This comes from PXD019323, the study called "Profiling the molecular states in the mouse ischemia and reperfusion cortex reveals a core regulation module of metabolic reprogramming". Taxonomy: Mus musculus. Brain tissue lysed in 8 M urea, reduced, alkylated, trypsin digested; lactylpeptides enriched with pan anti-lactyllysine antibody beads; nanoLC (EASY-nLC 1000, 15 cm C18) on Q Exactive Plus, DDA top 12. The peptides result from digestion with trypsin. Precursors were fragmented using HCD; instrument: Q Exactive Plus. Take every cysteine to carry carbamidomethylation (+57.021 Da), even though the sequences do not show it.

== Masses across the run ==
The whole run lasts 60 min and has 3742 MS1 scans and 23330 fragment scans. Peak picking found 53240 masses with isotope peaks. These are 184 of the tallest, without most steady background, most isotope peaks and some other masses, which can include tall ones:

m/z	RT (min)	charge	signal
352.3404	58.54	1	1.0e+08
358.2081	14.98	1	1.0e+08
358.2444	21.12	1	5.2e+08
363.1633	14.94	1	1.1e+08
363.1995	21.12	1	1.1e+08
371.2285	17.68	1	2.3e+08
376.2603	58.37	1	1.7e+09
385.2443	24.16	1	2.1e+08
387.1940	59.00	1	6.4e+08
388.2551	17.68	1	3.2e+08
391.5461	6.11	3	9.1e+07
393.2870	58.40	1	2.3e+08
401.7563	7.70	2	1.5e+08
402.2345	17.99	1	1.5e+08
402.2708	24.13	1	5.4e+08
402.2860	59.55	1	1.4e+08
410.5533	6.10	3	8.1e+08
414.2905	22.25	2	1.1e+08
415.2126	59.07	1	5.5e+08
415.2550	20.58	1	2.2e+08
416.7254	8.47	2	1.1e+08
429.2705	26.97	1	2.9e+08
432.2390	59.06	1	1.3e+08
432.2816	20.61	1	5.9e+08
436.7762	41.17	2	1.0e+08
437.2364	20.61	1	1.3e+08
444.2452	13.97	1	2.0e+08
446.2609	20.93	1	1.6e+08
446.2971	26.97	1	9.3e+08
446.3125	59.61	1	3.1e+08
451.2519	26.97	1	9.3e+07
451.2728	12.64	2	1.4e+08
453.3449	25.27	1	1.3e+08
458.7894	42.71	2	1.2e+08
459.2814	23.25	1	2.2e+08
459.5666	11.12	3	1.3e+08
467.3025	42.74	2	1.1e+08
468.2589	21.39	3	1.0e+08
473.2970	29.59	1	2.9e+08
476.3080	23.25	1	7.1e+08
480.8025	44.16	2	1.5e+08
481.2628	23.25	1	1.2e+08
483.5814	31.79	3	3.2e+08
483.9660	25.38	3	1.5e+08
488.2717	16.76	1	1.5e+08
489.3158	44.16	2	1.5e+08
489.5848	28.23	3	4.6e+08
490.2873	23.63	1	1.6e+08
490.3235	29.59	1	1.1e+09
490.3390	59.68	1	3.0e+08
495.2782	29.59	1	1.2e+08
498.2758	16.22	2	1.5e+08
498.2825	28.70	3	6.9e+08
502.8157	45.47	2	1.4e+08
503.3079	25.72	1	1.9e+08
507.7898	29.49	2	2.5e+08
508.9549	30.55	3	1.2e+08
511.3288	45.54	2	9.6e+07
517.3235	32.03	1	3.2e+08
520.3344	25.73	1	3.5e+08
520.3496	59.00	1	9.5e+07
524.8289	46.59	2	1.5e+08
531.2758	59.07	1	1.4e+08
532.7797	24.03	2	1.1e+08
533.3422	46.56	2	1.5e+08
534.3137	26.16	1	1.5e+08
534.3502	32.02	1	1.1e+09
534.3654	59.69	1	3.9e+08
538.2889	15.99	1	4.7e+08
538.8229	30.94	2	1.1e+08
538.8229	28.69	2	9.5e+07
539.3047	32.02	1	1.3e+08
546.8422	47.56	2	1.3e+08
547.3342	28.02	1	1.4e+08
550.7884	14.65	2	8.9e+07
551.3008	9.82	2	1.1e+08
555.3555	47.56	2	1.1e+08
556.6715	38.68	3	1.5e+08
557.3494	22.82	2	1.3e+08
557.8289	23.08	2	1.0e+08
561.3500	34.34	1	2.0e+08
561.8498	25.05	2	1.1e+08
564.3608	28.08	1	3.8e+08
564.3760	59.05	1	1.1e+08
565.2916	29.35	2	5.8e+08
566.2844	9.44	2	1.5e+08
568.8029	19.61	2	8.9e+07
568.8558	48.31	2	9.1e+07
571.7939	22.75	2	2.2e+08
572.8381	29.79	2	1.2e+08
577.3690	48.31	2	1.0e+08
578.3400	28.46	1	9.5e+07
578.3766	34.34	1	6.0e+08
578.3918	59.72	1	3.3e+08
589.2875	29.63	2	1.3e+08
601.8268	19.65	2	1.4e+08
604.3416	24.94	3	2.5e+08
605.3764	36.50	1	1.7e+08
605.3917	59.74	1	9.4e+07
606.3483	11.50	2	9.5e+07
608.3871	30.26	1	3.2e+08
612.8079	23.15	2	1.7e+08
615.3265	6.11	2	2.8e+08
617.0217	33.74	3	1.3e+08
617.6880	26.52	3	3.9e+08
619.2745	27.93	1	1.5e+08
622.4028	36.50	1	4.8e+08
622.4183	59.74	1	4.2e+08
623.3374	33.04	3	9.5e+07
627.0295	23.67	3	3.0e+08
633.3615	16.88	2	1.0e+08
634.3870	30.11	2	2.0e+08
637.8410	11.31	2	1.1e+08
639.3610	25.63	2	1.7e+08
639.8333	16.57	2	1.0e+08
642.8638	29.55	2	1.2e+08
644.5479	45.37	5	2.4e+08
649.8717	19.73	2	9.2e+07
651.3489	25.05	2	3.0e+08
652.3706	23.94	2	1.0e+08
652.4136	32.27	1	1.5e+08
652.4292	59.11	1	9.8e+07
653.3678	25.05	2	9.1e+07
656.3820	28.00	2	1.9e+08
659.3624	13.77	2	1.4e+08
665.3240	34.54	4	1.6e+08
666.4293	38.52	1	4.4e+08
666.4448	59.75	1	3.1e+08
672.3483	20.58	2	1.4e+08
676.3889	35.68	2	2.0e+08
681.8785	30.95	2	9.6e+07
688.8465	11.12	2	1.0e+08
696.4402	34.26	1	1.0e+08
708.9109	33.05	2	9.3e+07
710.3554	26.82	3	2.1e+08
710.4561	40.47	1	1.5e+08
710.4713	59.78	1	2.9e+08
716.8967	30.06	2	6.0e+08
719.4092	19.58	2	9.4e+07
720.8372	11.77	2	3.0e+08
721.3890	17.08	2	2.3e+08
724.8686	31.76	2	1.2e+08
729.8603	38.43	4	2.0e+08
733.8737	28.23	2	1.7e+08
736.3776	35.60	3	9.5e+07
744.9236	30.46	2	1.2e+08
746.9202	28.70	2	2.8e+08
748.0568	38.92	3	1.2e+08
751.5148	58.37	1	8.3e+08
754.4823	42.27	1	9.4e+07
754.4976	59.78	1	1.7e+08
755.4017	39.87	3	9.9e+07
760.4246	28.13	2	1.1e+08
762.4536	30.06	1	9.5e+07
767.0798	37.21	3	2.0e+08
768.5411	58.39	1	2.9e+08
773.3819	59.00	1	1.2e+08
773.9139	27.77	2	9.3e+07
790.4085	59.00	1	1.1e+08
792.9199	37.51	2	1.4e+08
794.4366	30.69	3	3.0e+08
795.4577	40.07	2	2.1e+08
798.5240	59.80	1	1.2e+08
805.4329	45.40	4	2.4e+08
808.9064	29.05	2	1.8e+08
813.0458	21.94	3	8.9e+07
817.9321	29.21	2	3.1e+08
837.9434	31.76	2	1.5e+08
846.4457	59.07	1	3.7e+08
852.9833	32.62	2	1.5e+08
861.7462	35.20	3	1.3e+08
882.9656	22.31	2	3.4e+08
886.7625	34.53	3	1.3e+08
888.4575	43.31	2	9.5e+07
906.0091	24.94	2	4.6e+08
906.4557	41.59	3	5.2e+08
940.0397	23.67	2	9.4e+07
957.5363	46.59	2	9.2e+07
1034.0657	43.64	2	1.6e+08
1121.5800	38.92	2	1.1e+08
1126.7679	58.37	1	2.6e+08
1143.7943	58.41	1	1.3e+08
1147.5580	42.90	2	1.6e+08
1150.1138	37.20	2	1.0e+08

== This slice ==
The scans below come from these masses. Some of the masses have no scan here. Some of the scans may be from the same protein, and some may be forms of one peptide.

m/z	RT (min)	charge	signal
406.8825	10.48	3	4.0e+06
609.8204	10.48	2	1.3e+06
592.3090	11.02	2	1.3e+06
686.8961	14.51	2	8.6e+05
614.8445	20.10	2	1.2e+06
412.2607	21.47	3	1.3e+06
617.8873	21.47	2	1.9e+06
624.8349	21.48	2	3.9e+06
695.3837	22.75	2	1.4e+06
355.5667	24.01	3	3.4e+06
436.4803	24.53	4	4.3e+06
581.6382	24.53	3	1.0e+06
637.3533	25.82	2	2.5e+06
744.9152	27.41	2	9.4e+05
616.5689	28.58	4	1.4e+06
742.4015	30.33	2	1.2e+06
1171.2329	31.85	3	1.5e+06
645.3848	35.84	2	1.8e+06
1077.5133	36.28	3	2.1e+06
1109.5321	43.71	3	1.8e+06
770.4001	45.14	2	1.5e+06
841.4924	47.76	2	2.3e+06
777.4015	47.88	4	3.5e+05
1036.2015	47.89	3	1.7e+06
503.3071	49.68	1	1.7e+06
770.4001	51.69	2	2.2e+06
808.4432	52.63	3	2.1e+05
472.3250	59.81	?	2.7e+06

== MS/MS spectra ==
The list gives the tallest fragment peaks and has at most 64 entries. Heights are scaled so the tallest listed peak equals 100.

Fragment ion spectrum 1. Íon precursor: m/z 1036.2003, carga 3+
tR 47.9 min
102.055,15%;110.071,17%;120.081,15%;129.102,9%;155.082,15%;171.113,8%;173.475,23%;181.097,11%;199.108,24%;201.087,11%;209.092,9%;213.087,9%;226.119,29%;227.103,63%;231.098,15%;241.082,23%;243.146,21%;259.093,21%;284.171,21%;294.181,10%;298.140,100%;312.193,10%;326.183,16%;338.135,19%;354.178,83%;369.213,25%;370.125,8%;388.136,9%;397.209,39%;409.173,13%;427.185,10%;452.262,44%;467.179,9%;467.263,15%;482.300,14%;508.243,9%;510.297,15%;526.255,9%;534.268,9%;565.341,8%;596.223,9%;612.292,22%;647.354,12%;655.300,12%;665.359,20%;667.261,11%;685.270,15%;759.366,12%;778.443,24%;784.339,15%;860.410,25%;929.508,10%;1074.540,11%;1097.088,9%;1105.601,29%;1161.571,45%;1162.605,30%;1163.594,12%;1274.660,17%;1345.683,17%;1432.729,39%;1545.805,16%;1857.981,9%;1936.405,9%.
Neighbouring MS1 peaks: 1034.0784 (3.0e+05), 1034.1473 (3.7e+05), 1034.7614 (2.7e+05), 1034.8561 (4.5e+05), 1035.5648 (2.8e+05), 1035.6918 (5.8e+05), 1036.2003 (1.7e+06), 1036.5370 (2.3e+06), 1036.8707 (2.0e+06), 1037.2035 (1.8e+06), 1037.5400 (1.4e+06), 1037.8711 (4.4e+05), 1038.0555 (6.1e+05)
Annotated peaks:
284.171  y2
452.262  y4
612.292  y5
759.366  y6
860.410  y7
1074.540  y8
1161.571  y9
1274.660  y10
1345.683  y11
1432.729  y12
1545.805  y13
1105.601  y20++
259.093  b2
388.136  b3
685.270  b6
784.339  b7
129.102  y1-H2O
298.140  y5-NH3++
1097.088  y20-NH3++
241.082  b2-H2O
370.125  b3-H2O
467.179  b4-H2O
596.223  b5-H2O
667.261  b6-H2O
102.055  a1
231.098  a2
155.082  PG internal
171.113  AV internal
181.097  PT-H2O internal
199.108  PT internal
201.087  EA internal
209.092  EP-H2O internal
226.119  QP internal
227.103  EP internal
294.181  PTL-H2O internal
312.193  PTL internal
354.178  PGAQ internal
397.209  PEAV internal
427.185  EPEA internal
510.297  PEAVL internal
110.071  imm. H
120.081  imm. F
Leading candidate: EEEPEAVLPGAQPTLISAISK[+86.0368]TFCPAHK (strong)

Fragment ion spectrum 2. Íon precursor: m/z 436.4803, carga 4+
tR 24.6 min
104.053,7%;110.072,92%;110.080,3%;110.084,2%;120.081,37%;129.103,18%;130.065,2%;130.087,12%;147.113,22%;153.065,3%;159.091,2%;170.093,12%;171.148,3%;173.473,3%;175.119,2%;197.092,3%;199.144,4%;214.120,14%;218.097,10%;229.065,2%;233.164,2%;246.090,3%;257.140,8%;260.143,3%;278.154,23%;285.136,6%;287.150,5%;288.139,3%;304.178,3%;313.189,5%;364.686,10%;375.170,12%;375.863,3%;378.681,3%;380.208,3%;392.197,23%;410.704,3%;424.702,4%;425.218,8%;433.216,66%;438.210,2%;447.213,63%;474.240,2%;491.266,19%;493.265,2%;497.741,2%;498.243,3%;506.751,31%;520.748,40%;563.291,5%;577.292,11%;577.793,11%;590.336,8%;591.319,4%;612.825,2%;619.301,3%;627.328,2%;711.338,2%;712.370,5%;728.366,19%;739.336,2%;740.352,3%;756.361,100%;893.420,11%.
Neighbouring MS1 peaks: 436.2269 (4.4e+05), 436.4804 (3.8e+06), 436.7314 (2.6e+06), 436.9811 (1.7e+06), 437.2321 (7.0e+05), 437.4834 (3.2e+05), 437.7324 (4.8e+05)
Annotated peaks:
147.113  y1
278.154  y2
392.197  y3
491.266  y4
590.336  y5
304.178  b2
433.216  b3
619.301  b4
756.361  b5
378.681  b5++
893.420  b6
447.213  b6++
520.748  b7++
577.292  b8++
129.103  y1-H2O
130.087  y1-NH3
260.143  y2-H2O
375.170  y3-NH3
474.240  y4-NH3
287.150  b2-NH3
739.336  b5-NH3
438.210  b6-H2O++
728.366  a5
171.148  VV-CO internal
199.144  VV internal
214.120  VN internal
218.097  NM-CO internal
246.090  NM internal
257.140  HF-CO internal
285.136  HF internal
313.189  VVN internal
104.053  imm. M
110.072  imm. H
120.081  imm. F
159.091  imm. W
577.793  b8++ isotope
Leading candidate: FREWHHFLVVNMK (very strong)

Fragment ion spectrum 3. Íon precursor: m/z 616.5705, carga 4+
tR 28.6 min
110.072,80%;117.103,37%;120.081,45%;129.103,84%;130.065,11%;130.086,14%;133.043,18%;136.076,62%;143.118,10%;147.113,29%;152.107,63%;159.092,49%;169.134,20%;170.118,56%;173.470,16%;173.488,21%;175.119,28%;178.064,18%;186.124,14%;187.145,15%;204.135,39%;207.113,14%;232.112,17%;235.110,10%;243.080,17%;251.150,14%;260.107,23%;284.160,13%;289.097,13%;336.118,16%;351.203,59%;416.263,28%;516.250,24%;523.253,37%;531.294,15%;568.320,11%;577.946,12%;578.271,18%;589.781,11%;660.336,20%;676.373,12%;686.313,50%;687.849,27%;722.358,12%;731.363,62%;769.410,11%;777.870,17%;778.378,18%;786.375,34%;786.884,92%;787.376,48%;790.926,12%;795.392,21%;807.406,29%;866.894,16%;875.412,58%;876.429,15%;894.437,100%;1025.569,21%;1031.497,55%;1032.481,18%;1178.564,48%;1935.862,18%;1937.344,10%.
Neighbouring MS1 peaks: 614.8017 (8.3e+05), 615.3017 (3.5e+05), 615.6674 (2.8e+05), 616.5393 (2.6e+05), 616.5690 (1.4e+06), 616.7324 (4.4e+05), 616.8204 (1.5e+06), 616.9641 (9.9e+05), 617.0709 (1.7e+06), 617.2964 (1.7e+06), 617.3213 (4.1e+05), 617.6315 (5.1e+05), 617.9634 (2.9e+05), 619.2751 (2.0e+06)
Annotated peaks:
147.113  y1
204.135  y2
351.203  y3
523.253  y5
686.313  y6
894.437  y14++
676.373  b6
1025.569  b9
129.103  y1-H2O
130.086  y1-NH3
186.124  y2-H2O
336.118  YGD internal
110.072  imm. H
120.081  imm. F
136.076  imm. Y
159.092  imm. W
Leading candidate: KYAAELHLVHWNTK[+86.0368]YGDFGK (very weak)

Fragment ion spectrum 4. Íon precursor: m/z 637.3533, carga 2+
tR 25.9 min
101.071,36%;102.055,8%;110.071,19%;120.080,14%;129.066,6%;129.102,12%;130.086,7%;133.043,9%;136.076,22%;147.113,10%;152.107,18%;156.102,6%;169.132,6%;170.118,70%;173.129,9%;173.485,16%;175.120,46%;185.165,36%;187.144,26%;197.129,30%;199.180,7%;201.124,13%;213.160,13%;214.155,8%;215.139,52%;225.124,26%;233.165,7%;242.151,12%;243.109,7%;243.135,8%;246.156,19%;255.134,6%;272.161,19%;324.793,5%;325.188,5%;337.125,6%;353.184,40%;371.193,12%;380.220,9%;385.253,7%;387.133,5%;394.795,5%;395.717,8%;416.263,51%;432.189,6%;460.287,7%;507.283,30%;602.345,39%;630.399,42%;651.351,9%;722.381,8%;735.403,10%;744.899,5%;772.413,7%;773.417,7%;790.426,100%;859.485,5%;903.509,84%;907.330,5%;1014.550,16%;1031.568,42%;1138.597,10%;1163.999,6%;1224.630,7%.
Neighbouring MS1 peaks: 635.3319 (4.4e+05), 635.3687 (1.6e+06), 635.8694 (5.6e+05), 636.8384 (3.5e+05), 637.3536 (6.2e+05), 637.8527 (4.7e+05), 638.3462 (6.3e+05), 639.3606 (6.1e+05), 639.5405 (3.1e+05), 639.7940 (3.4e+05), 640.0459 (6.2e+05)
Annotated peaks:
175.120  y1
246.156  y2
416.263  y4
630.399  y5
790.426  y6
395.717  y6++
903.509  y7
1031.568  y8
243.135  b2
371.193  b3
1014.550  y8-NH3
225.124  b2-H2O
353.184  b3-H2O
102.055  a1
215.139  a2
214.155  LQ-CO internal
242.151  LQ internal
272.161  K[+86.0368]G internal
432.189  CK[+86.0368]G internal
101.071  imm. Q
133.043  imm. C(cam)
Leading candidate: ELQLCK[+86.0368]GLAR (strong)

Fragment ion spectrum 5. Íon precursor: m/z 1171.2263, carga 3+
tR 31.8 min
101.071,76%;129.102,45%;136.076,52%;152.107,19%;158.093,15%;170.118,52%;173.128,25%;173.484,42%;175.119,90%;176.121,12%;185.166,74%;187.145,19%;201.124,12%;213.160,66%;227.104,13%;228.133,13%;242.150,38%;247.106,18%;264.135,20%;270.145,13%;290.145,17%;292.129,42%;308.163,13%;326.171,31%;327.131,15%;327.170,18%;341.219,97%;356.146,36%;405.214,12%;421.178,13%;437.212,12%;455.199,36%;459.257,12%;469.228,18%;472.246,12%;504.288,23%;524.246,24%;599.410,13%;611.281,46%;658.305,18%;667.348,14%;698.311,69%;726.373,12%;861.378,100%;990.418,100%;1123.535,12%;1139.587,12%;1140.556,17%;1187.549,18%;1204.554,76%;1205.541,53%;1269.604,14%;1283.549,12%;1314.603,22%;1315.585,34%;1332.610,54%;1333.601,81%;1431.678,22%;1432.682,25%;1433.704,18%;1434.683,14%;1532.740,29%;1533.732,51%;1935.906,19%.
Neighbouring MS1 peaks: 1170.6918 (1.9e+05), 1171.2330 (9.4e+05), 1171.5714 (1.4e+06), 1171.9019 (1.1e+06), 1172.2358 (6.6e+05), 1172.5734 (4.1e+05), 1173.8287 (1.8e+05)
Annotated peaks:
175.119  y1
290.145  y2
437.212  y3
524.246  y4
611.281  y5
698.311  y6
861.378  y7
990.418  y8
1204.554  y9
1332.610  y10
1431.678  y11
1532.740  y12
213.160  b2
341.219  b3
504.288  b4
667.348  b5
158.093  y1-NH3
1314.603  y10-H2O
1315.585  y10-NH3
185.166  a2
173.128  VT-CO internal
201.124  VT internal
227.104  PE internal
228.133  VQ internal
242.150  LQ internal
264.135  QY-CO internal
292.129  QY internal
356.146  PEE internal
405.214  LQY internal
469.228  PEEL internal
101.071  imm. Q
136.076  imm. Y
176.121  y1 isotope
1432.682  y11 isotope
1533.732  y12 isotope
Leading candidate: VLQYYQESEKPEELGSVTVQK[+86.0368]EYSSSFDR (strong)

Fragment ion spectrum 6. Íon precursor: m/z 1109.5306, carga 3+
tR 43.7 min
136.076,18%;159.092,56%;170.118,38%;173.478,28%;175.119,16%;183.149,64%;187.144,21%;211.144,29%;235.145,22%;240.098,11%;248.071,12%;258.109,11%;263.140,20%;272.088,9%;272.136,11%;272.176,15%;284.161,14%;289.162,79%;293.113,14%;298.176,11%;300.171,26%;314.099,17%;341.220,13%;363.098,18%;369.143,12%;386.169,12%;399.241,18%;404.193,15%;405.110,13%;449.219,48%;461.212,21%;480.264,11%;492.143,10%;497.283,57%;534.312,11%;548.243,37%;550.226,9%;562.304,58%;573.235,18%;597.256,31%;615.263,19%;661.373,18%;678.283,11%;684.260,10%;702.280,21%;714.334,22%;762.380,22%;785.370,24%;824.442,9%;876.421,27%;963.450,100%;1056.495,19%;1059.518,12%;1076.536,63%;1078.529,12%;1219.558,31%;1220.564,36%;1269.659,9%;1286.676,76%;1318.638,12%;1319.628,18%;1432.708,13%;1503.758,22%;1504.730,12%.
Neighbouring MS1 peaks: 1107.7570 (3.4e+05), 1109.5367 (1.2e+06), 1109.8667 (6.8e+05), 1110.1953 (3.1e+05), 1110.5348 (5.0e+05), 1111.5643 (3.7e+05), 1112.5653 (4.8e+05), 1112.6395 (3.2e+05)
Annotated peaks:
175.119  y1
289.162  y2
404.193  y3
461.212  y4
548.243  y5
762.380  y6
876.421  y7
963.450  y8
1076.536  y9
1286.676  y11
263.140  b2
449.219  b3
562.304  b4
661.373  b5
824.442  b6
272.136  y2-NH3
1059.518  y9-NH3
1269.659  y11-NH3
235.145  a2
534.312  a4
183.149  PL-CO internal
211.144  PL internal
240.098  EQ-H2O internal
248.071  SC internal
258.109  EQ internal
272.176  WL-CO internal
293.113  YE internal
298.176  PLS internal
300.171  WL internal
363.098  SCD internal
386.169  QEQ internal
399.241  VWL internal
405.110  CDE internal
492.143  SCDE internal
573.235  PLSCD internal
702.280  PLSCDE internal
136.076  imm. Y
159.092  imm. W
Leading candidate: YVWLVYEQEQPLSCDEPILSNK[+86.0368]SGDNR via the M+1 peak (strong)

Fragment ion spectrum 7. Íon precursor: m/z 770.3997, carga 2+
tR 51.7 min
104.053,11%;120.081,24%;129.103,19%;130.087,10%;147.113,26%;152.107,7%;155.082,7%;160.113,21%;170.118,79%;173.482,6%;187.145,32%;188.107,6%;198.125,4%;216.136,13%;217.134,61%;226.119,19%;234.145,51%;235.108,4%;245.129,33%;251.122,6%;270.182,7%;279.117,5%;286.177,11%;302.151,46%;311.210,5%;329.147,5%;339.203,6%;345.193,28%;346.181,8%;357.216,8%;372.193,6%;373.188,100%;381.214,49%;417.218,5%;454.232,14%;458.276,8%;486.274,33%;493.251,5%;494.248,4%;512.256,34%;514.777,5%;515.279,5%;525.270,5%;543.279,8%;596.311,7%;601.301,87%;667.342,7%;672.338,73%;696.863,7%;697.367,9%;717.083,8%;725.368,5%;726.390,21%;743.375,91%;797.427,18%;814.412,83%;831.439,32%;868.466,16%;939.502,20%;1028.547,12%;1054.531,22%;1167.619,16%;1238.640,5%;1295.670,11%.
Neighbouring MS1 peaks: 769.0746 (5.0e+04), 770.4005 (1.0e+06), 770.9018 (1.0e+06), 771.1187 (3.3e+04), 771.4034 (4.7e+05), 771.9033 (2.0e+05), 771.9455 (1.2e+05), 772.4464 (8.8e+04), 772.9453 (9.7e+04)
Annotated peaks:
147.113  y1
1054.531  y8
1167.619  y9
1238.640  y10
302.151  b3
373.188  b4
486.274  b5
129.103  y1-H2O
130.087  y1-NH3
345.193  a4
458.276  a5
104.053  imm. M
120.081  imm. F
Leading candidate: GFPALSQK[+86.0368]M[+15.9949]SPFK (very weak)

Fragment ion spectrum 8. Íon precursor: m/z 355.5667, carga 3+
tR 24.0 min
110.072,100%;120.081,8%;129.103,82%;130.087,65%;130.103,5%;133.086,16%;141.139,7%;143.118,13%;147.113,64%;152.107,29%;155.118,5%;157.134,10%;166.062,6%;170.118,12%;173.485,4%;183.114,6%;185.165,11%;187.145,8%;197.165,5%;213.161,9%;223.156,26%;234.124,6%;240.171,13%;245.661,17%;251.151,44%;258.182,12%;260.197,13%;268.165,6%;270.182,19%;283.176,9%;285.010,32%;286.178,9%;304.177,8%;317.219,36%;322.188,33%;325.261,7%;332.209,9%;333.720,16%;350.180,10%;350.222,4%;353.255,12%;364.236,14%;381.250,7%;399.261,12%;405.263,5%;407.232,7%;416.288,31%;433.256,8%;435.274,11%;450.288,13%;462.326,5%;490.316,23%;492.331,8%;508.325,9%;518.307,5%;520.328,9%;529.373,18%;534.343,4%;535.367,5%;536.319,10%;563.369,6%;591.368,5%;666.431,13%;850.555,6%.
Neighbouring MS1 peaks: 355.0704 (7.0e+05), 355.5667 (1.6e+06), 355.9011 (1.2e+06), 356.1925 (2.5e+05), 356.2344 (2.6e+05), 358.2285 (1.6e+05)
Annotated peaks:
147.113  y1
260.197  y2
317.219  y3
416.288  y4
529.373  y5
666.431  y6
333.720  y6++
850.555  y8
286.178  b2
399.261  b3
536.319  b4
129.103  y1-H2O
130.087  y1-NH3
268.165  b2-H2O
381.250  b3-H2O
518.307  b4-H2O
187.145  a1
258.182  a2
508.325  a4
185.165  LV-CO internal
213.161  LV internal
223.156  LH-CO internal
251.151  LH internal
270.182  LVG internal
322.188  ALH internal
350.222  HLV internal
364.236  LHL internal
435.274  ALHL internal
110.072  imm. H
Leading candidate: K[+86.0368]ALHLVGLK (strong)

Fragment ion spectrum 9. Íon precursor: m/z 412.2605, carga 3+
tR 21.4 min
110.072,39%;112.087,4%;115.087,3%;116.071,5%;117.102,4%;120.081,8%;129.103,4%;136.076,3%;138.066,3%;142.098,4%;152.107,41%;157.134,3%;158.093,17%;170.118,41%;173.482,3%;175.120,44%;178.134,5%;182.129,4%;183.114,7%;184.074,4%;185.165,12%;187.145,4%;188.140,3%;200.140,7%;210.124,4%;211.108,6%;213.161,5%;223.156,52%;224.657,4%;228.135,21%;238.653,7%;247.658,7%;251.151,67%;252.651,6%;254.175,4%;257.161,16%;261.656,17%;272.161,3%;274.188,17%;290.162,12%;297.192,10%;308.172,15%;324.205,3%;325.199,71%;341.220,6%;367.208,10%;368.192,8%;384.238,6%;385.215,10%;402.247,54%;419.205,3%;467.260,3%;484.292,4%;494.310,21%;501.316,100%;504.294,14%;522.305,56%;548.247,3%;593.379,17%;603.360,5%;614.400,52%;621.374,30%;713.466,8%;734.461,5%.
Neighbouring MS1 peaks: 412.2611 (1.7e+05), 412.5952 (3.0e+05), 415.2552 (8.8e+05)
Annotated peaks:
175.120  y1
274.188  y2
402.247  y3
501.316  y4
614.400  y5
713.466  y6
251.151  b2
308.172  b3
522.305  b4
261.656  b4++
621.374  b5
734.461  b6
158.093  y1-NH3
257.161  y2-NH3
384.238  y3-H2O
484.292  y4-NH3
290.162  b3-H2O
504.294  b4-H2O
252.651  b4-H2O++
603.360  b5-H2O
223.156  a2
494.310  a4
593.379  a5
185.165  VL-CO internal
200.140  VQ-CO internal
213.161  VL internal
228.135  VQ internal
272.161  GK[+86.0368] internal
341.220  LVQ internal
110.072  imm. H
112.087  imm. R-NH3
Leading candidate: HIGK[+86.0368]VLVQVR (strong)

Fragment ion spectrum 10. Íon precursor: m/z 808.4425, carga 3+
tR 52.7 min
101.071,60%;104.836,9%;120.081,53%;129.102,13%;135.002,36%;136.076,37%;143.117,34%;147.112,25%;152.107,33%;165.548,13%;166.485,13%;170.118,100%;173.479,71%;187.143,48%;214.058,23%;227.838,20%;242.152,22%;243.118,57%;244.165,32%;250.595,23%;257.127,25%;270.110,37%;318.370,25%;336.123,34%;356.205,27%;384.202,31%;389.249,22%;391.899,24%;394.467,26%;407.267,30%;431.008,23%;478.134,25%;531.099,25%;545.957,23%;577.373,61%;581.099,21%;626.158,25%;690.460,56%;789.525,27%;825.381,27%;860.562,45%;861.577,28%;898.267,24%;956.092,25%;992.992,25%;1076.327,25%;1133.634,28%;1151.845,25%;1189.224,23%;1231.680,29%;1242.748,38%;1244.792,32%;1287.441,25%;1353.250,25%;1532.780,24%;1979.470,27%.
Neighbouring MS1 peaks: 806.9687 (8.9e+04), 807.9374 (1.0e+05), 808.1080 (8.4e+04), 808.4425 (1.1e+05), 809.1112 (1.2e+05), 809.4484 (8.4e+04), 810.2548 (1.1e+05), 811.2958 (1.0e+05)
Annotated peaks:
147.112  y1
407.267  y3
577.373  y5
690.460  y6
789.525  y7
860.562  y8
1242.748  y12
336.123  b3
825.381  b7
129.102  y1-H2O
242.152  GLA internal
270.110  PDG internal
101.071  imm. Q
120.081  imm. F
136.076  imm. Y
Leading candidate: YGDFGK[+86.0368]AVQQPDGLAVLGIFLK via the M+1 peak (weak)

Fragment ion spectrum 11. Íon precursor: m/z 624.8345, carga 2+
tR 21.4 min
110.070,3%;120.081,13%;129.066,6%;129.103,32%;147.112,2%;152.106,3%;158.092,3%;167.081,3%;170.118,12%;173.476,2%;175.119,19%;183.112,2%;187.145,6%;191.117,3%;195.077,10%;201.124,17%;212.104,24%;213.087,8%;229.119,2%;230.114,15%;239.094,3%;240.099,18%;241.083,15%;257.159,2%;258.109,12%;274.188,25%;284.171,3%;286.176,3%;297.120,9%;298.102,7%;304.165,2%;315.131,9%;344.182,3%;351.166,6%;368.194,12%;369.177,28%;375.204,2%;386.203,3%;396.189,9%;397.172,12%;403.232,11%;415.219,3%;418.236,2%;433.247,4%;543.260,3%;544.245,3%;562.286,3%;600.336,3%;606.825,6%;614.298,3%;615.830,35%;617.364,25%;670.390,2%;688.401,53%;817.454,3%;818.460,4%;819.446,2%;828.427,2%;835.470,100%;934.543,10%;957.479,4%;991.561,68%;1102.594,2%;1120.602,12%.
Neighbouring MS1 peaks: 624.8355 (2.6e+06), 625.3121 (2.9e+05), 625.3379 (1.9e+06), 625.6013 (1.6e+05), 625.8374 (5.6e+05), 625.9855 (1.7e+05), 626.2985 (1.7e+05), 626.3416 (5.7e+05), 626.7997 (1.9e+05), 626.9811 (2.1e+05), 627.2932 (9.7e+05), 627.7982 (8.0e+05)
Annotated peaks:
175.119  y1
274.188  y2
403.232  y3
617.364  y4
688.401  y5
835.470  y6
418.236  y6++
934.543  y7
991.561  y8
1120.602  y9
258.109  b2
315.131  b3
158.092  y1-NH3
257.159  y2-NH3
386.203  y3-NH3
600.336  y4-NH3
670.390  y5-H2O
817.454  y6-H2O
1102.594  y9-H2O
240.099  b2-H2O
241.083  b2-NH3
297.120  b3-H2O
298.102  b3-NH3
396.189  b4-H2O
397.172  b4-NH3
543.260  b5-H2O
544.245  b5-NH3
614.298  b6-H2O
828.427  b7-H2O
957.479  b8-H2O
230.114  a2
615.830  parent-H2O++
201.124  EV-CO internal
229.119  EV internal
286.176  AK[+86.0368] internal
304.165  GVF internal
344.182  K[+86.0368]E internal
375.204  GVFA internal
415.219  AK[+86.0368]E internal
433.247  FAK[+86.0368] internal
562.286  FAK[+86.0368]E internal
120.081  imm. F
Leading candidate: QEGVFAK[+86.0368]EVR (strong)

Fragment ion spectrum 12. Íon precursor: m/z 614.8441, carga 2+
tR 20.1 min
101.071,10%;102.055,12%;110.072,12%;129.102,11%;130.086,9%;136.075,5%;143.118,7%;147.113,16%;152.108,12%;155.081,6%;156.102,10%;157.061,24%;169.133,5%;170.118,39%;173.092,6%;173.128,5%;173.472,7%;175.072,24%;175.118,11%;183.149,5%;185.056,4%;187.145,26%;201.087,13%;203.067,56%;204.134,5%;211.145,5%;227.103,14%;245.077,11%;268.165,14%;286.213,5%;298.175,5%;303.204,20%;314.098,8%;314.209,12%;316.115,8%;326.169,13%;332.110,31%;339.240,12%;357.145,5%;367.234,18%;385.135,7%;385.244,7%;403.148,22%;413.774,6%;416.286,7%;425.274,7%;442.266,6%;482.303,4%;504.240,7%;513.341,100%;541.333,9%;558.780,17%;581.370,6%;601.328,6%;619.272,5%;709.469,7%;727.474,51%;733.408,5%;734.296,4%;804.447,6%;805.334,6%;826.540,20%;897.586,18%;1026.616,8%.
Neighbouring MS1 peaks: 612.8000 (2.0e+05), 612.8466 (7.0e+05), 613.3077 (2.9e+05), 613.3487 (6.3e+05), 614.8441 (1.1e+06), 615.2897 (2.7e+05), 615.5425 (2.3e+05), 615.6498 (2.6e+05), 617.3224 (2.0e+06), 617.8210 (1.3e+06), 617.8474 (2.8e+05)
Annotated peaks:
147.113  y1
303.204  y3
416.286  y4
513.341  y5
727.474  y6
826.540  y7
413.774  y7++
897.586  y8
1026.616  y9
203.067  b2
332.110  b3
403.148  b4
129.102  y1-H2O
130.086  y1-NH3
185.056  b2-H2O
314.098  b3-H2O
385.135  b4-H2O
175.072  a2
173.092  EA-CO internal
183.149  PL-CO internal
201.087  EA internal
211.145  PL internal
245.077  DE internal
268.165  PLG internal
286.213  VK[+86.0368]-CO internal
314.209  VK[+86.0368] internal
316.115  DEA internal
367.234  PLGV internal
385.244  AVK[+86.0368] internal
425.274  K[+86.0368]PL internal
482.303  AVK[+86.0368]P internal
102.055  imm. E
Leading candidate: SDEAVK[+86.0368]PLGVK (strong)

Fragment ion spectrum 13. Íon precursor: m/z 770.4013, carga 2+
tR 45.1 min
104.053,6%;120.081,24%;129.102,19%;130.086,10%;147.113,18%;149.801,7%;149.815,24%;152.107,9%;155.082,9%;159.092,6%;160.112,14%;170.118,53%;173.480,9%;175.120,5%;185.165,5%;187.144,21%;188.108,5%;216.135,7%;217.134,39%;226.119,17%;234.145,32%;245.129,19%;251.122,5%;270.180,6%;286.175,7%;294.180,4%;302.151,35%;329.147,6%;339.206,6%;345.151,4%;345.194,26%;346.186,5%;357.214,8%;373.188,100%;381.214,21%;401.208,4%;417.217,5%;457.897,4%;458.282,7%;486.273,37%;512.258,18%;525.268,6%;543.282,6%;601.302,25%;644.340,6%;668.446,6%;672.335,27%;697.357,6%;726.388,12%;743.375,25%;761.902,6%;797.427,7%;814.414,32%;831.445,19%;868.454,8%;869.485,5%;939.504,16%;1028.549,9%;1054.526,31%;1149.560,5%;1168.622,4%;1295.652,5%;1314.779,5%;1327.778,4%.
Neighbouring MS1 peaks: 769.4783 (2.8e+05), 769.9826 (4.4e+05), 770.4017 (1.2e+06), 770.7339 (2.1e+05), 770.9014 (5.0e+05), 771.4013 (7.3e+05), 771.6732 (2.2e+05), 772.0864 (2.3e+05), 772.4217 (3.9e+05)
Annotated peaks:
147.113  y1
294.180  y2
1054.526  y8
302.151  b3
373.188  b4
486.273  b5
1149.560  b10
129.102  y1-H2O
130.086  y1-NH3
345.194  a4
104.053  imm. M
120.081  imm. F
Leading candidate: GFPALSQK[+86.0368]M[+15.9949]SPFK (weak)

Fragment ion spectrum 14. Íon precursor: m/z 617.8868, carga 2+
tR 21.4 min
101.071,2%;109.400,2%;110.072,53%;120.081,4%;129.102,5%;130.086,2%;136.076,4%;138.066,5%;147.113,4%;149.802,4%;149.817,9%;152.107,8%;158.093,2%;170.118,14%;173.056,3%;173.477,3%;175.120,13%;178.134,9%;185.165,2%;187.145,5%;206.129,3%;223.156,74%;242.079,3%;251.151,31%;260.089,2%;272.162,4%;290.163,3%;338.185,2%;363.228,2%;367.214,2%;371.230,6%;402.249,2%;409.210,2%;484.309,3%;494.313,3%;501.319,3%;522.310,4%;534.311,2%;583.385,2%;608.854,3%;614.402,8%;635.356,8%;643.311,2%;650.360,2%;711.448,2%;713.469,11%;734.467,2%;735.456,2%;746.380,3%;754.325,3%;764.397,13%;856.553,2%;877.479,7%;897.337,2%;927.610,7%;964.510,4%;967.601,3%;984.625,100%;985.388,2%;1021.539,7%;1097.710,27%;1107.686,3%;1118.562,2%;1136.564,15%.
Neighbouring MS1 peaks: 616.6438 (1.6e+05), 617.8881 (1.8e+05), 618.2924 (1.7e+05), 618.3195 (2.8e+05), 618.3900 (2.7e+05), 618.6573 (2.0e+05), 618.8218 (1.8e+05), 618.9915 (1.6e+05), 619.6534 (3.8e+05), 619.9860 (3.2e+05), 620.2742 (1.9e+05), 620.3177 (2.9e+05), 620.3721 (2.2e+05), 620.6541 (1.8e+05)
The same neutral mass as scan 9, in a different charge state and at about the same time. Recurring here: that scan's b2, b4, b6, y1, y3, y4, y5 and y6.
Annotated peaks:
175.120  y1
402.249  y3
501.319  y4
614.402  y5
713.469  y6
927.610  y7
984.625  y8
1097.710  y9
251.151  b2
522.310  b4
734.467  b6
158.093  y1-NH3
967.601  y8-NH3
484.309  y8-NH3++
290.163  b3-H2O
223.156  a2
494.313  a4
272.162  GK[+86.0368] internal
371.230  GK[+86.0368]V internal
101.071  imm. Q
110.072  imm. H
Leading candidate: HIGK[+86.0368]VLVQVR (strong)

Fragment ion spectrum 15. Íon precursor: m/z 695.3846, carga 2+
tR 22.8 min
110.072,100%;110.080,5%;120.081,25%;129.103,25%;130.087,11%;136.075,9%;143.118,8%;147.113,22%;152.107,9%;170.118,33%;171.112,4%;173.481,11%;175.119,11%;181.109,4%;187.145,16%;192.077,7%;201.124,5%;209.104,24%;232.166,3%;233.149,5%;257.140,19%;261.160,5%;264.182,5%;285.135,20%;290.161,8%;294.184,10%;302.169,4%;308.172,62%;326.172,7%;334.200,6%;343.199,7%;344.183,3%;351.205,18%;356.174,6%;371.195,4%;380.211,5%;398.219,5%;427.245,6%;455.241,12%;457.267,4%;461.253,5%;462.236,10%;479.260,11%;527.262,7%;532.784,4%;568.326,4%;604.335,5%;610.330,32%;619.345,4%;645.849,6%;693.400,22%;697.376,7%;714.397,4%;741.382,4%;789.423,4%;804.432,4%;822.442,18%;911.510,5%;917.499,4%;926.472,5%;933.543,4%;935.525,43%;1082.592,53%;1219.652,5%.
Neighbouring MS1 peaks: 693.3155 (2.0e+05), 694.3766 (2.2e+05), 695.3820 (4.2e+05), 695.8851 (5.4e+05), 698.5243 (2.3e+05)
Annotated peaks:
147.113  y1
294.184  y2
351.205  y3
479.260  y4
693.400  y5
822.442  y6
935.525  y7
1082.592  y8
1219.652  y9
610.330  y9++
645.849  y10++
171.112  b2
308.172  b3
455.241  b4
568.326  b5
697.376  b6
911.510  b7
129.103  y1-H2O
130.087  y1-NH3
461.253  y4-H2O
462.236  y4-NH3
804.432  y6-H2O
917.499  y7-H2O
290.161  b3-H2O
143.118  a2
427.245  a4
181.109  AH-CO internal
209.104  AH internal
257.140  HF-CO internal
261.160  FL internal
285.135  HF internal
326.172  EK[+86.0368]-H2O internal
343.199  K[+86.0368]Q internal
344.183  EK[+86.0368] internal
356.174  AHF internal
398.219  HFL internal
457.267  LEK[+86.0368] internal
527.262  HFLE internal
604.335  FLEK[+86.0368] internal
110.072  imm. H
120.081  imm. F
Leading candidate: VAHFLEK[+86.0368]QGFK (strong)

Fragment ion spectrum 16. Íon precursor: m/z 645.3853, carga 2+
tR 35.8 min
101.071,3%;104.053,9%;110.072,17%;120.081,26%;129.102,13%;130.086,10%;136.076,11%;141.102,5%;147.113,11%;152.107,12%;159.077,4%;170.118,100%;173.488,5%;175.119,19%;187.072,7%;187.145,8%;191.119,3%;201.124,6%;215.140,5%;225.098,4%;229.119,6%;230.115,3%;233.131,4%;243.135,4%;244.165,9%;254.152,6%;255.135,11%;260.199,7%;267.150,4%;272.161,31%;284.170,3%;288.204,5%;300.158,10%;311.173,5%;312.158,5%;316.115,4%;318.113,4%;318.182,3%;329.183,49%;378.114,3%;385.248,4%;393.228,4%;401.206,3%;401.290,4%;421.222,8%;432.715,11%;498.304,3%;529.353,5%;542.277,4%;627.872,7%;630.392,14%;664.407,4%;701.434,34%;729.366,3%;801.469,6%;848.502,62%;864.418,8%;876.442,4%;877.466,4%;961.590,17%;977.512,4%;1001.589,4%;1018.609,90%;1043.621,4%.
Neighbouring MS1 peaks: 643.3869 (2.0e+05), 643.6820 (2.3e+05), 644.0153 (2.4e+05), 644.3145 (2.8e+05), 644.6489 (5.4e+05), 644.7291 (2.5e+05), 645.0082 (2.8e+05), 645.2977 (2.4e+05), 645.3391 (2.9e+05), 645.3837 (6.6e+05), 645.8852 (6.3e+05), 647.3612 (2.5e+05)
Annotated peaks:
175.119  y1
288.204  y2
401.290  y3
529.353  y4
630.392  y5
701.434  y6
848.502  y7
961.590  y8
1018.609  y9
272.161  b2
329.183  b3
1001.589  y9-NH3
254.152  b2-H2O
255.135  b2-NH3
311.173  b3-H2O
312.158  b3-NH3
244.165  a2
230.115  TQ internal
318.182  GLF internal
385.248  K[+86.0368]GL internal
101.071  imm. Q
120.081  imm. F
Leading candidate: GK[+86.0368]GLFATQLIR (strong)

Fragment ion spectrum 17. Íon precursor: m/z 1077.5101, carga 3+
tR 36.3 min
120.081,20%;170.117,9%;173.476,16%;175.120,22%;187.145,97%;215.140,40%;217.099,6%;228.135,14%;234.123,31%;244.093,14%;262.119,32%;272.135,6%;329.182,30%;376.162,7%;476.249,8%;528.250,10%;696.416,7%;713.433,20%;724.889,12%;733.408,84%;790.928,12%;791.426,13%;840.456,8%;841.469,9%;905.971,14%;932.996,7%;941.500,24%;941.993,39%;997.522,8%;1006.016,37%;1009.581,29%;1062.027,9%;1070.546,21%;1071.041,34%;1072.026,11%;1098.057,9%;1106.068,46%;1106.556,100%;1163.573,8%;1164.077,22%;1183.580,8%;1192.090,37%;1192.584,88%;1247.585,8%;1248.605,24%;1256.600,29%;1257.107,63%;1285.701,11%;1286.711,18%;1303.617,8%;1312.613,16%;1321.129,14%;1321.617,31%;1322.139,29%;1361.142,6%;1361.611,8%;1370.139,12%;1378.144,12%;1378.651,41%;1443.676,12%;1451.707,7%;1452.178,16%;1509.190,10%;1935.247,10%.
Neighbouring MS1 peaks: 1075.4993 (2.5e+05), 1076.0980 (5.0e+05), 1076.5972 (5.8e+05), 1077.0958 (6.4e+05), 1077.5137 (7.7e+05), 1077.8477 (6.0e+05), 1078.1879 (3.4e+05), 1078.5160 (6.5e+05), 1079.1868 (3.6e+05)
Annotated peaks:
175.120  y1
713.433  y5
1009.581  y8
733.408  y11++
790.928  y12++
840.456  y13++
905.971  y14++
941.500  y15++
1006.016  y16++
1070.546  y17++
1106.068  y18++
1163.573  y19++
1192.090  y20++
1256.600  y21++
1321.129  y22++
1378.144  y23++
215.140  b2
329.182  b3
476.249  b4
272.135  y2-NH3
696.416  y5-NH3
724.889  y11-NH3++
932.996  y15-NH3++
1062.027  y17-NH3++
1183.580  y20-NH3++
1247.585  y21-H2O++
1312.613  y22-NH3++
187.145  a2
228.135  LN internal
234.123  NF-CO internal
244.093  NE internal
262.119  NF internal
376.162  NFN internal
120.081  imm. F
791.426  y12++ isotope
1071.041  y17++ isotope
1192.584  y20++ isotope
1257.107  y21++ isotope
Leading candidate: TLNFNEEGDAEEAMVDNWRPAQPLK[+86.0368]NR (strong)

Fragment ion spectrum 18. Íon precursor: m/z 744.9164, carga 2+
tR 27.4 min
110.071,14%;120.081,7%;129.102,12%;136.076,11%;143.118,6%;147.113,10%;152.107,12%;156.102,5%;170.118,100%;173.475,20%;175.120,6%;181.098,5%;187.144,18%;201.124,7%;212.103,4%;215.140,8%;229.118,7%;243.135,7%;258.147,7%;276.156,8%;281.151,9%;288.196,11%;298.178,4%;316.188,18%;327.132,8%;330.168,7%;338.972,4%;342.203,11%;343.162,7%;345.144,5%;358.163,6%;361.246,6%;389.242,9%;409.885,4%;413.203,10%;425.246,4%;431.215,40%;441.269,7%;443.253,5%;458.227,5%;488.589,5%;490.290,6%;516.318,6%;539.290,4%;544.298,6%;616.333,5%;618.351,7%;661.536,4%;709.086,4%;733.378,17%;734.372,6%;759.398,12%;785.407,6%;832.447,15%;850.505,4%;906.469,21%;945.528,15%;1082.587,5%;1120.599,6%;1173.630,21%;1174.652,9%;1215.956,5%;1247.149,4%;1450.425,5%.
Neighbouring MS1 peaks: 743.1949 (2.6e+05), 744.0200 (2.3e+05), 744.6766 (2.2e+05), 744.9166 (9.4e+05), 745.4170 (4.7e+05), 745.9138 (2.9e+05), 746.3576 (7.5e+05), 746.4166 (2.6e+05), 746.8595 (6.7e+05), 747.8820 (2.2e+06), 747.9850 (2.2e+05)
Annotated peaks:
147.113  y1
276.156  y2
389.242  y3
490.290  y4
618.351  y5
733.378  y6
832.447  y7
945.528  y8
1173.630  y10
316.188  b2
431.215  b3
544.298  b4
129.102  y1-H2O
258.147  y2-H2O
298.178  b2-H2O
413.203  b3-H2O
1082.587  b9-H2O
288.196  a2
327.132  DQT-H2O internal
342.203  DLI internal
343.162  VDQ internal
345.144  DQT internal
441.269  DLIV internal
443.253  K[+86.0368]DL internal
458.227  DQTI internal
Leading candidate: TK[+86.0368]DLIVDQTIEK (strong); or TK[+86.0368]DLLVDQTIEK (very weak)
Mass alone cannot separate the I and L versions.

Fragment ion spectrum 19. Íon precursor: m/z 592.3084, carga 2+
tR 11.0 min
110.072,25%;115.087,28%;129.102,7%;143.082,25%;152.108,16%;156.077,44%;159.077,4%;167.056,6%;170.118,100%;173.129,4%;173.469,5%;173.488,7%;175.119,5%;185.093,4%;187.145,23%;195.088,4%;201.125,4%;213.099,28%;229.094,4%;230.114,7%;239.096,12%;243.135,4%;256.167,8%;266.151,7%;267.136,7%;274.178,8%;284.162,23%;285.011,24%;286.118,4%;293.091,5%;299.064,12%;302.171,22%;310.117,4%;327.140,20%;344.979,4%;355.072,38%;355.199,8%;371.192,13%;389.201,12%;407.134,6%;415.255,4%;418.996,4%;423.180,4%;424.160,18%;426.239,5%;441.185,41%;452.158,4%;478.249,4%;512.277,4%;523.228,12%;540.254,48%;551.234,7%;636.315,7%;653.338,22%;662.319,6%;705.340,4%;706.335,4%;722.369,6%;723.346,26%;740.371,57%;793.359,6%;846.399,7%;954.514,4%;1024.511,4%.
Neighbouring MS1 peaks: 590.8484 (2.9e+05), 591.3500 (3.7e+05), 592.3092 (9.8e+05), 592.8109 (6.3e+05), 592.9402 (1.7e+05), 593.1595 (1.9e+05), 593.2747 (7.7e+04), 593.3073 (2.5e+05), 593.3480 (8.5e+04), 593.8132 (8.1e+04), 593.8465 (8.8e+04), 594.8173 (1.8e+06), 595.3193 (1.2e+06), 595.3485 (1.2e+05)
Annotated peaks:
156.077  y1
213.099  y2
327.140  y3
441.185  y4
540.254  y5
653.338  y6
740.371  y7
143.082  b2
230.114  b3
195.088  y2-H2O
310.117  y3-NH3
424.160  y4-NH3
523.228  y5-NH3
636.315  y6-NH3
723.346  y7-NH3
1024.511  y9-NH3
426.239  b4-H2O
115.087  a2
159.077  AS internal
173.129  SI-CO internal
201.125  SI internal
229.094  NN internal
274.178  SK[+86.0368]-CO internal
284.162  SK[+86.0368]-H2O internal
286.118  NNG internal
302.171  SK[+86.0368] internal
371.192  SK[+86.0368]S-H2O internal
389.201  SK[+86.0368]S internal
415.255  K[+86.0368]SI internal
110.072  imm. H
Leading candidate: AASK[+86.0368]SIVNNGH (strong)

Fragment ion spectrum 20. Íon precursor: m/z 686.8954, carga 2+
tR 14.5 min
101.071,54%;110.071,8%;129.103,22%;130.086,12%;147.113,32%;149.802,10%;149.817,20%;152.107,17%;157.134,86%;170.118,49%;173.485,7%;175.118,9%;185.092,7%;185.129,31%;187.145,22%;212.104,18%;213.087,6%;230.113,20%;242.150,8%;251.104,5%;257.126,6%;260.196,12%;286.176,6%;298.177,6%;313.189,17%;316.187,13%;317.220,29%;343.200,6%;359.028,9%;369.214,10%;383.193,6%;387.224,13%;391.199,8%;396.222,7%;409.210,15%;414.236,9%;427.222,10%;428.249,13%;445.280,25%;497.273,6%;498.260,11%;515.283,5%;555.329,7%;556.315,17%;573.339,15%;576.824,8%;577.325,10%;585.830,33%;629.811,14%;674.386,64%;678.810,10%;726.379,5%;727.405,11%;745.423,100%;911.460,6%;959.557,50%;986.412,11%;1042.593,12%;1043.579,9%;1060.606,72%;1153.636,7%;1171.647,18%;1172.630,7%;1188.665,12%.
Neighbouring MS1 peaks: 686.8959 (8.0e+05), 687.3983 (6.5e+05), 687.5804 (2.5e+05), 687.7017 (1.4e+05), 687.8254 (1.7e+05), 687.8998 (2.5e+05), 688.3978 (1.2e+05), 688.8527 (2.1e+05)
Annotated peaks:
147.113  y1
260.196  y2
317.220  y3
445.280  y4
573.339  y5
674.386  y6
745.423  y7
959.557  y8
1060.606  y9
1188.665  y10
185.129  b2
313.189  b3
414.236  b4
129.103  y1-H2O
130.086  y1-NH3
428.249  y4-NH3
556.315  y5-NH3
1042.593  y9-H2O
1043.579  y9-NH3
1171.647  y10-NH3
585.830  y10-H2O++
396.222  b4-H2O
157.134  a2
212.104  QT-H2O internal
230.113  QT internal
242.150  LQ internal
257.126  QQ internal
286.176  K[+86.0368]A internal
298.177  TK[+86.0368]-H2O internal
316.187  TK[+86.0368] internal
343.200  LQT internal
369.214  TK[+86.0368]A-H2O internal
387.224  TK[+86.0368]A internal
515.283  QTK[+86.0368]A internal
101.071  imm. Q
Leading candidate: ALQTK[+86.0368]ATQQGLK (strong)

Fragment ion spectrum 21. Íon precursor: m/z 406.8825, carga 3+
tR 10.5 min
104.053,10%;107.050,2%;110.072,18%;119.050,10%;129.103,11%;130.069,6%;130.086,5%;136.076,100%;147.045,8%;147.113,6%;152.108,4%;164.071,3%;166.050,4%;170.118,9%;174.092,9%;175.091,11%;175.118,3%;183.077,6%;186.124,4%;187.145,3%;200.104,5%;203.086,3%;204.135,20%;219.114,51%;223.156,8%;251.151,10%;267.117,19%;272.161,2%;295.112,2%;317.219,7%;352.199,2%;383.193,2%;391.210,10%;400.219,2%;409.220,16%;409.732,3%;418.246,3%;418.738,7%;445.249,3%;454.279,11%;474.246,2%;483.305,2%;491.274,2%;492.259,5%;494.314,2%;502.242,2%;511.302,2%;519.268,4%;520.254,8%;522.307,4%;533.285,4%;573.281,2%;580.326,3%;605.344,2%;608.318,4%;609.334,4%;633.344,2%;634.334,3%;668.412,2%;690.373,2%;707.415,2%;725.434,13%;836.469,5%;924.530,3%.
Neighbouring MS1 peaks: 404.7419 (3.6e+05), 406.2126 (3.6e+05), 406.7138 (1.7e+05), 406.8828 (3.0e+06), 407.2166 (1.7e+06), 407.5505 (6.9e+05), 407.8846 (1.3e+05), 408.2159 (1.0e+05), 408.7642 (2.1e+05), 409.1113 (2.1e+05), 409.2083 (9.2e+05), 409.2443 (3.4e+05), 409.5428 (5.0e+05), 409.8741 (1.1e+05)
Annotated peaks:
147.113  y1
204.135  y2
317.219  y3
454.279  y4
668.412  y5
725.434  y6
924.530  y8
295.112  b2
129.103  y1-H2O
130.086  y1-NH3
186.124  y2-H2O
836.469  y7-NH3
418.738  y7-NH3++
267.117  a2
175.091  MA-CO internal
200.104  AQ internal
203.086  MA internal
223.156  HI-CO internal
251.151  HI internal
272.161  GK[+86.0368] internal
352.199  K[+86.0368]H internal
400.219  QGK[+86.0368] internal
409.220  GK[+86.0368]H internal
522.307  GK[+86.0368]HI internal
104.053  imm. M
110.072  imm. H
136.076  imm. Y
Leading candidate: YMAQGK[+86.0368]HIGK (strong)

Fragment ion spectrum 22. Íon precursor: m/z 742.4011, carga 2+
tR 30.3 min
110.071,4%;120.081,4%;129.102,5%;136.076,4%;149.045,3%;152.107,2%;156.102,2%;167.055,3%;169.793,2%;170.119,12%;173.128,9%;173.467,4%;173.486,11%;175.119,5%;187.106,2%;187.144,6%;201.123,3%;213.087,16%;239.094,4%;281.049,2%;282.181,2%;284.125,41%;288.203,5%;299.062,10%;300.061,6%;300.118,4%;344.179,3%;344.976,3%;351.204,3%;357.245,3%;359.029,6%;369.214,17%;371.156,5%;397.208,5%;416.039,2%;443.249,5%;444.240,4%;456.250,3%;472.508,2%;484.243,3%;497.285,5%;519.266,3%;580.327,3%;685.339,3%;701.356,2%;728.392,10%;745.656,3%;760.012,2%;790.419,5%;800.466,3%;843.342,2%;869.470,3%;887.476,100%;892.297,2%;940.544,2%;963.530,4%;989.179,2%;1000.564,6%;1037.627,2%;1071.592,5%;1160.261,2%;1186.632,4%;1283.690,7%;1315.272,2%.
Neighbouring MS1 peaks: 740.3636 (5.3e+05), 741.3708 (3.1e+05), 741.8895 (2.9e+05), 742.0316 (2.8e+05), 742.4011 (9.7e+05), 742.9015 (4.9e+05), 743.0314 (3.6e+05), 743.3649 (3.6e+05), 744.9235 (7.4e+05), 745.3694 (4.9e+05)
Annotated peaks:
175.119  y1
519.266  y4
790.419  y6
887.476  y7
444.240  y7++
1000.564  y8
1071.592  y9
1186.632  y10
1283.690  y11
201.123  b2
484.243  b5
869.470  y7-H2O
173.128  a2
282.181  AIP internal
284.125  PDA internal
300.118  SPD internal
369.214  PGK[+86.0368] internal
371.156  SPDA internal
397.208  PDAI internal
Leading candidate: LSPDAIPGK[+86.0368]WASR (strong)

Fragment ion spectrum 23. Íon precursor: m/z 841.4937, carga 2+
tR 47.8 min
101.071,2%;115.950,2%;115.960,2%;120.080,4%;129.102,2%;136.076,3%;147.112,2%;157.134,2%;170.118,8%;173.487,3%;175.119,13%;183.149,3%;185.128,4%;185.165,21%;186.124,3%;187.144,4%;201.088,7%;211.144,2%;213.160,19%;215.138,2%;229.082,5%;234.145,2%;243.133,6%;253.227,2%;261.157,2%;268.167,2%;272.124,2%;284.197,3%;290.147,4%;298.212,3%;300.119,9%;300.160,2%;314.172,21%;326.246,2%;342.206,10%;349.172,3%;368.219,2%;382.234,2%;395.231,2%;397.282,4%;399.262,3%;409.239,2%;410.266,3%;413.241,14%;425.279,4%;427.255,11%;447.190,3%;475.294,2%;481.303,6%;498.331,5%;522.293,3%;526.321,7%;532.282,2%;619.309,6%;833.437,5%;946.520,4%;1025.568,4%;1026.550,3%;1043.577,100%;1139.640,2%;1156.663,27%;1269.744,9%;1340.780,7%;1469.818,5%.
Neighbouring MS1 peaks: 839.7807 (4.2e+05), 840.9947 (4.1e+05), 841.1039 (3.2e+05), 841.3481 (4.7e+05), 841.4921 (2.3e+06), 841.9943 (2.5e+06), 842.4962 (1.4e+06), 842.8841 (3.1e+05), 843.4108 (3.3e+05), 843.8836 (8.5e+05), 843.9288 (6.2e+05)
Annotated peaks:
175.119  y1
290.147  y2
532.282  y4
619.309  y5
833.437  y6
946.520  y7
1043.577  y8
522.293  y8++
1156.663  y9
1269.744  y10
1340.780  y11
1469.818  y12
213.160  b2
342.206  b3
413.241  b4
526.321  b5
1025.568  y8-H2O
1026.550  y8-NH3
1139.640  y9-NH3
395.231  b4-H2O
185.165  a2
498.331  a5
157.134  AL-CO internal
183.149  LP-CO internal
185.128  AL internal
201.088  EA internal
211.144  LP internal
215.138  LE-CO internal
243.133  LE internal
298.212  ALL internal
314.172  LEA internal
425.279  PLK[+86.0368] internal
427.255  LEAL internal
Leading candidate: VLEALLPLK[+86.0368]SLEDR (strong)

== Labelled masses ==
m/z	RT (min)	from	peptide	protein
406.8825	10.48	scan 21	YMAQGK[+86.0368]HIGK	Fasn
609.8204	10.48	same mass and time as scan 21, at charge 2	YMAQGK[+86.0368]HIGK	Fasn
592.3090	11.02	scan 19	AASK[+86.0368]SIVNNGH	Ca2
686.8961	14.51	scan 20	ALQTK[+86.0368]ATQQGLK	Fasn
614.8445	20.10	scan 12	SDEAVK[+86.0368]PLGVK	Fasn
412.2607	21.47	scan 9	HIGK[+86.0368]VLVQVR	Fasn
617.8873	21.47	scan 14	HIGK[+86.0368]VLVQVR	Fasn
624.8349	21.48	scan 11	QEGVFAK[+86.0368]EVR	Fasn
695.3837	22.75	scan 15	VAHFLEK[+86.0368]QGFK	Copb2
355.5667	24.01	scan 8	K[+86.0368]ALHLVGLK	Fasn
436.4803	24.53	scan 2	FREWHHFLVVNMK	Pebp1
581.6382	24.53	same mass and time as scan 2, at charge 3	FREWHHFLVVNMK	Pebp1
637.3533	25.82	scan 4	ELQLCK[+86.0368]GLAR	Fasn
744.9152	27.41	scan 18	TK[+86.0368]DLIVDQTIEK	Numb (or a close relative)
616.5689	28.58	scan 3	KYAAELHLVHWNTK[+86.0368]YGDFGK (only a guess)	Ca2, if the peptide is right
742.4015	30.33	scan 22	LSPDAIPGK[+86.0368]WASR	Fasn
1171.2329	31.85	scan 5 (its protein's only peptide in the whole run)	VLQYYQESEKPEELGSVTVQK[+86.0368]EYSSSFDR	Mtch2 (rests on one peptide)
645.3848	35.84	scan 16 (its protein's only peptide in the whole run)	GK[+86.0368]GLFATQLIR	Smyd5 (rests on one peptide)
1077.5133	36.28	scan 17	TLNFNEEGDAEEAMVDNWRPAQPLK[+86.0368]NR	Ca2
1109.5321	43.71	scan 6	YVWLVYEQEQPLSCDEPILSNK[+86.0368]SGDNR via the M+1 peak	Pebp1
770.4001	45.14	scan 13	GFPALSQK[+86.0368]M[+15.9949]SPFK (uncertain)	Numb, if the peptide is right
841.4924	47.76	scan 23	VLEALLPLK[+86.0368]SLEDR	Fasn
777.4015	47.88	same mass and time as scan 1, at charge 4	EEEPEAVLPGAQPTLISAISK[+86.0368]TFCPAHK	Fasn
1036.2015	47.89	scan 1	EEEPEAVLPGAQPTLISAISK[+86.0368]TFCPAHK	Fasn
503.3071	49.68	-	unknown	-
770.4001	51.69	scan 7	GFPALSQK[+86.0368]M[+15.9949]SPFK (only a guess)	Numb, if the peptide is right
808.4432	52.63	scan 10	YGDFGK[+86.0368]AVQQPDGLAVLGIFLK via the M+1 peak (only a guess)	Ca2, if the peptide is right
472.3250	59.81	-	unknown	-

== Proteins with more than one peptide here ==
- Scans 1, 4, 8, 9, 11, 12, 14, 20, 21, 22 and 23: 10 peptides of Fatty acid synthase (Fasn, P19096). These scans cover residues 523-533, 667-676, 1138-1159, 1378-1386, 1576-1588, 1835-1878 and 2376-2389 of its 2504 residues.
- Scans 2 and 6: 2 peptides of Phosphatidylethanolamine-binding protein 1 (Pebp1, P70296). These scans cover residues 81-93 and 120-146 of its 187 residues.
- Scans 17 and 19: 2 peptides of Carbonic anhydrase 2 (Ca2, P00920). These scans cover residues 54-64 and 227-253 of its 260 residues. Scans 3 and 10 may belong here too.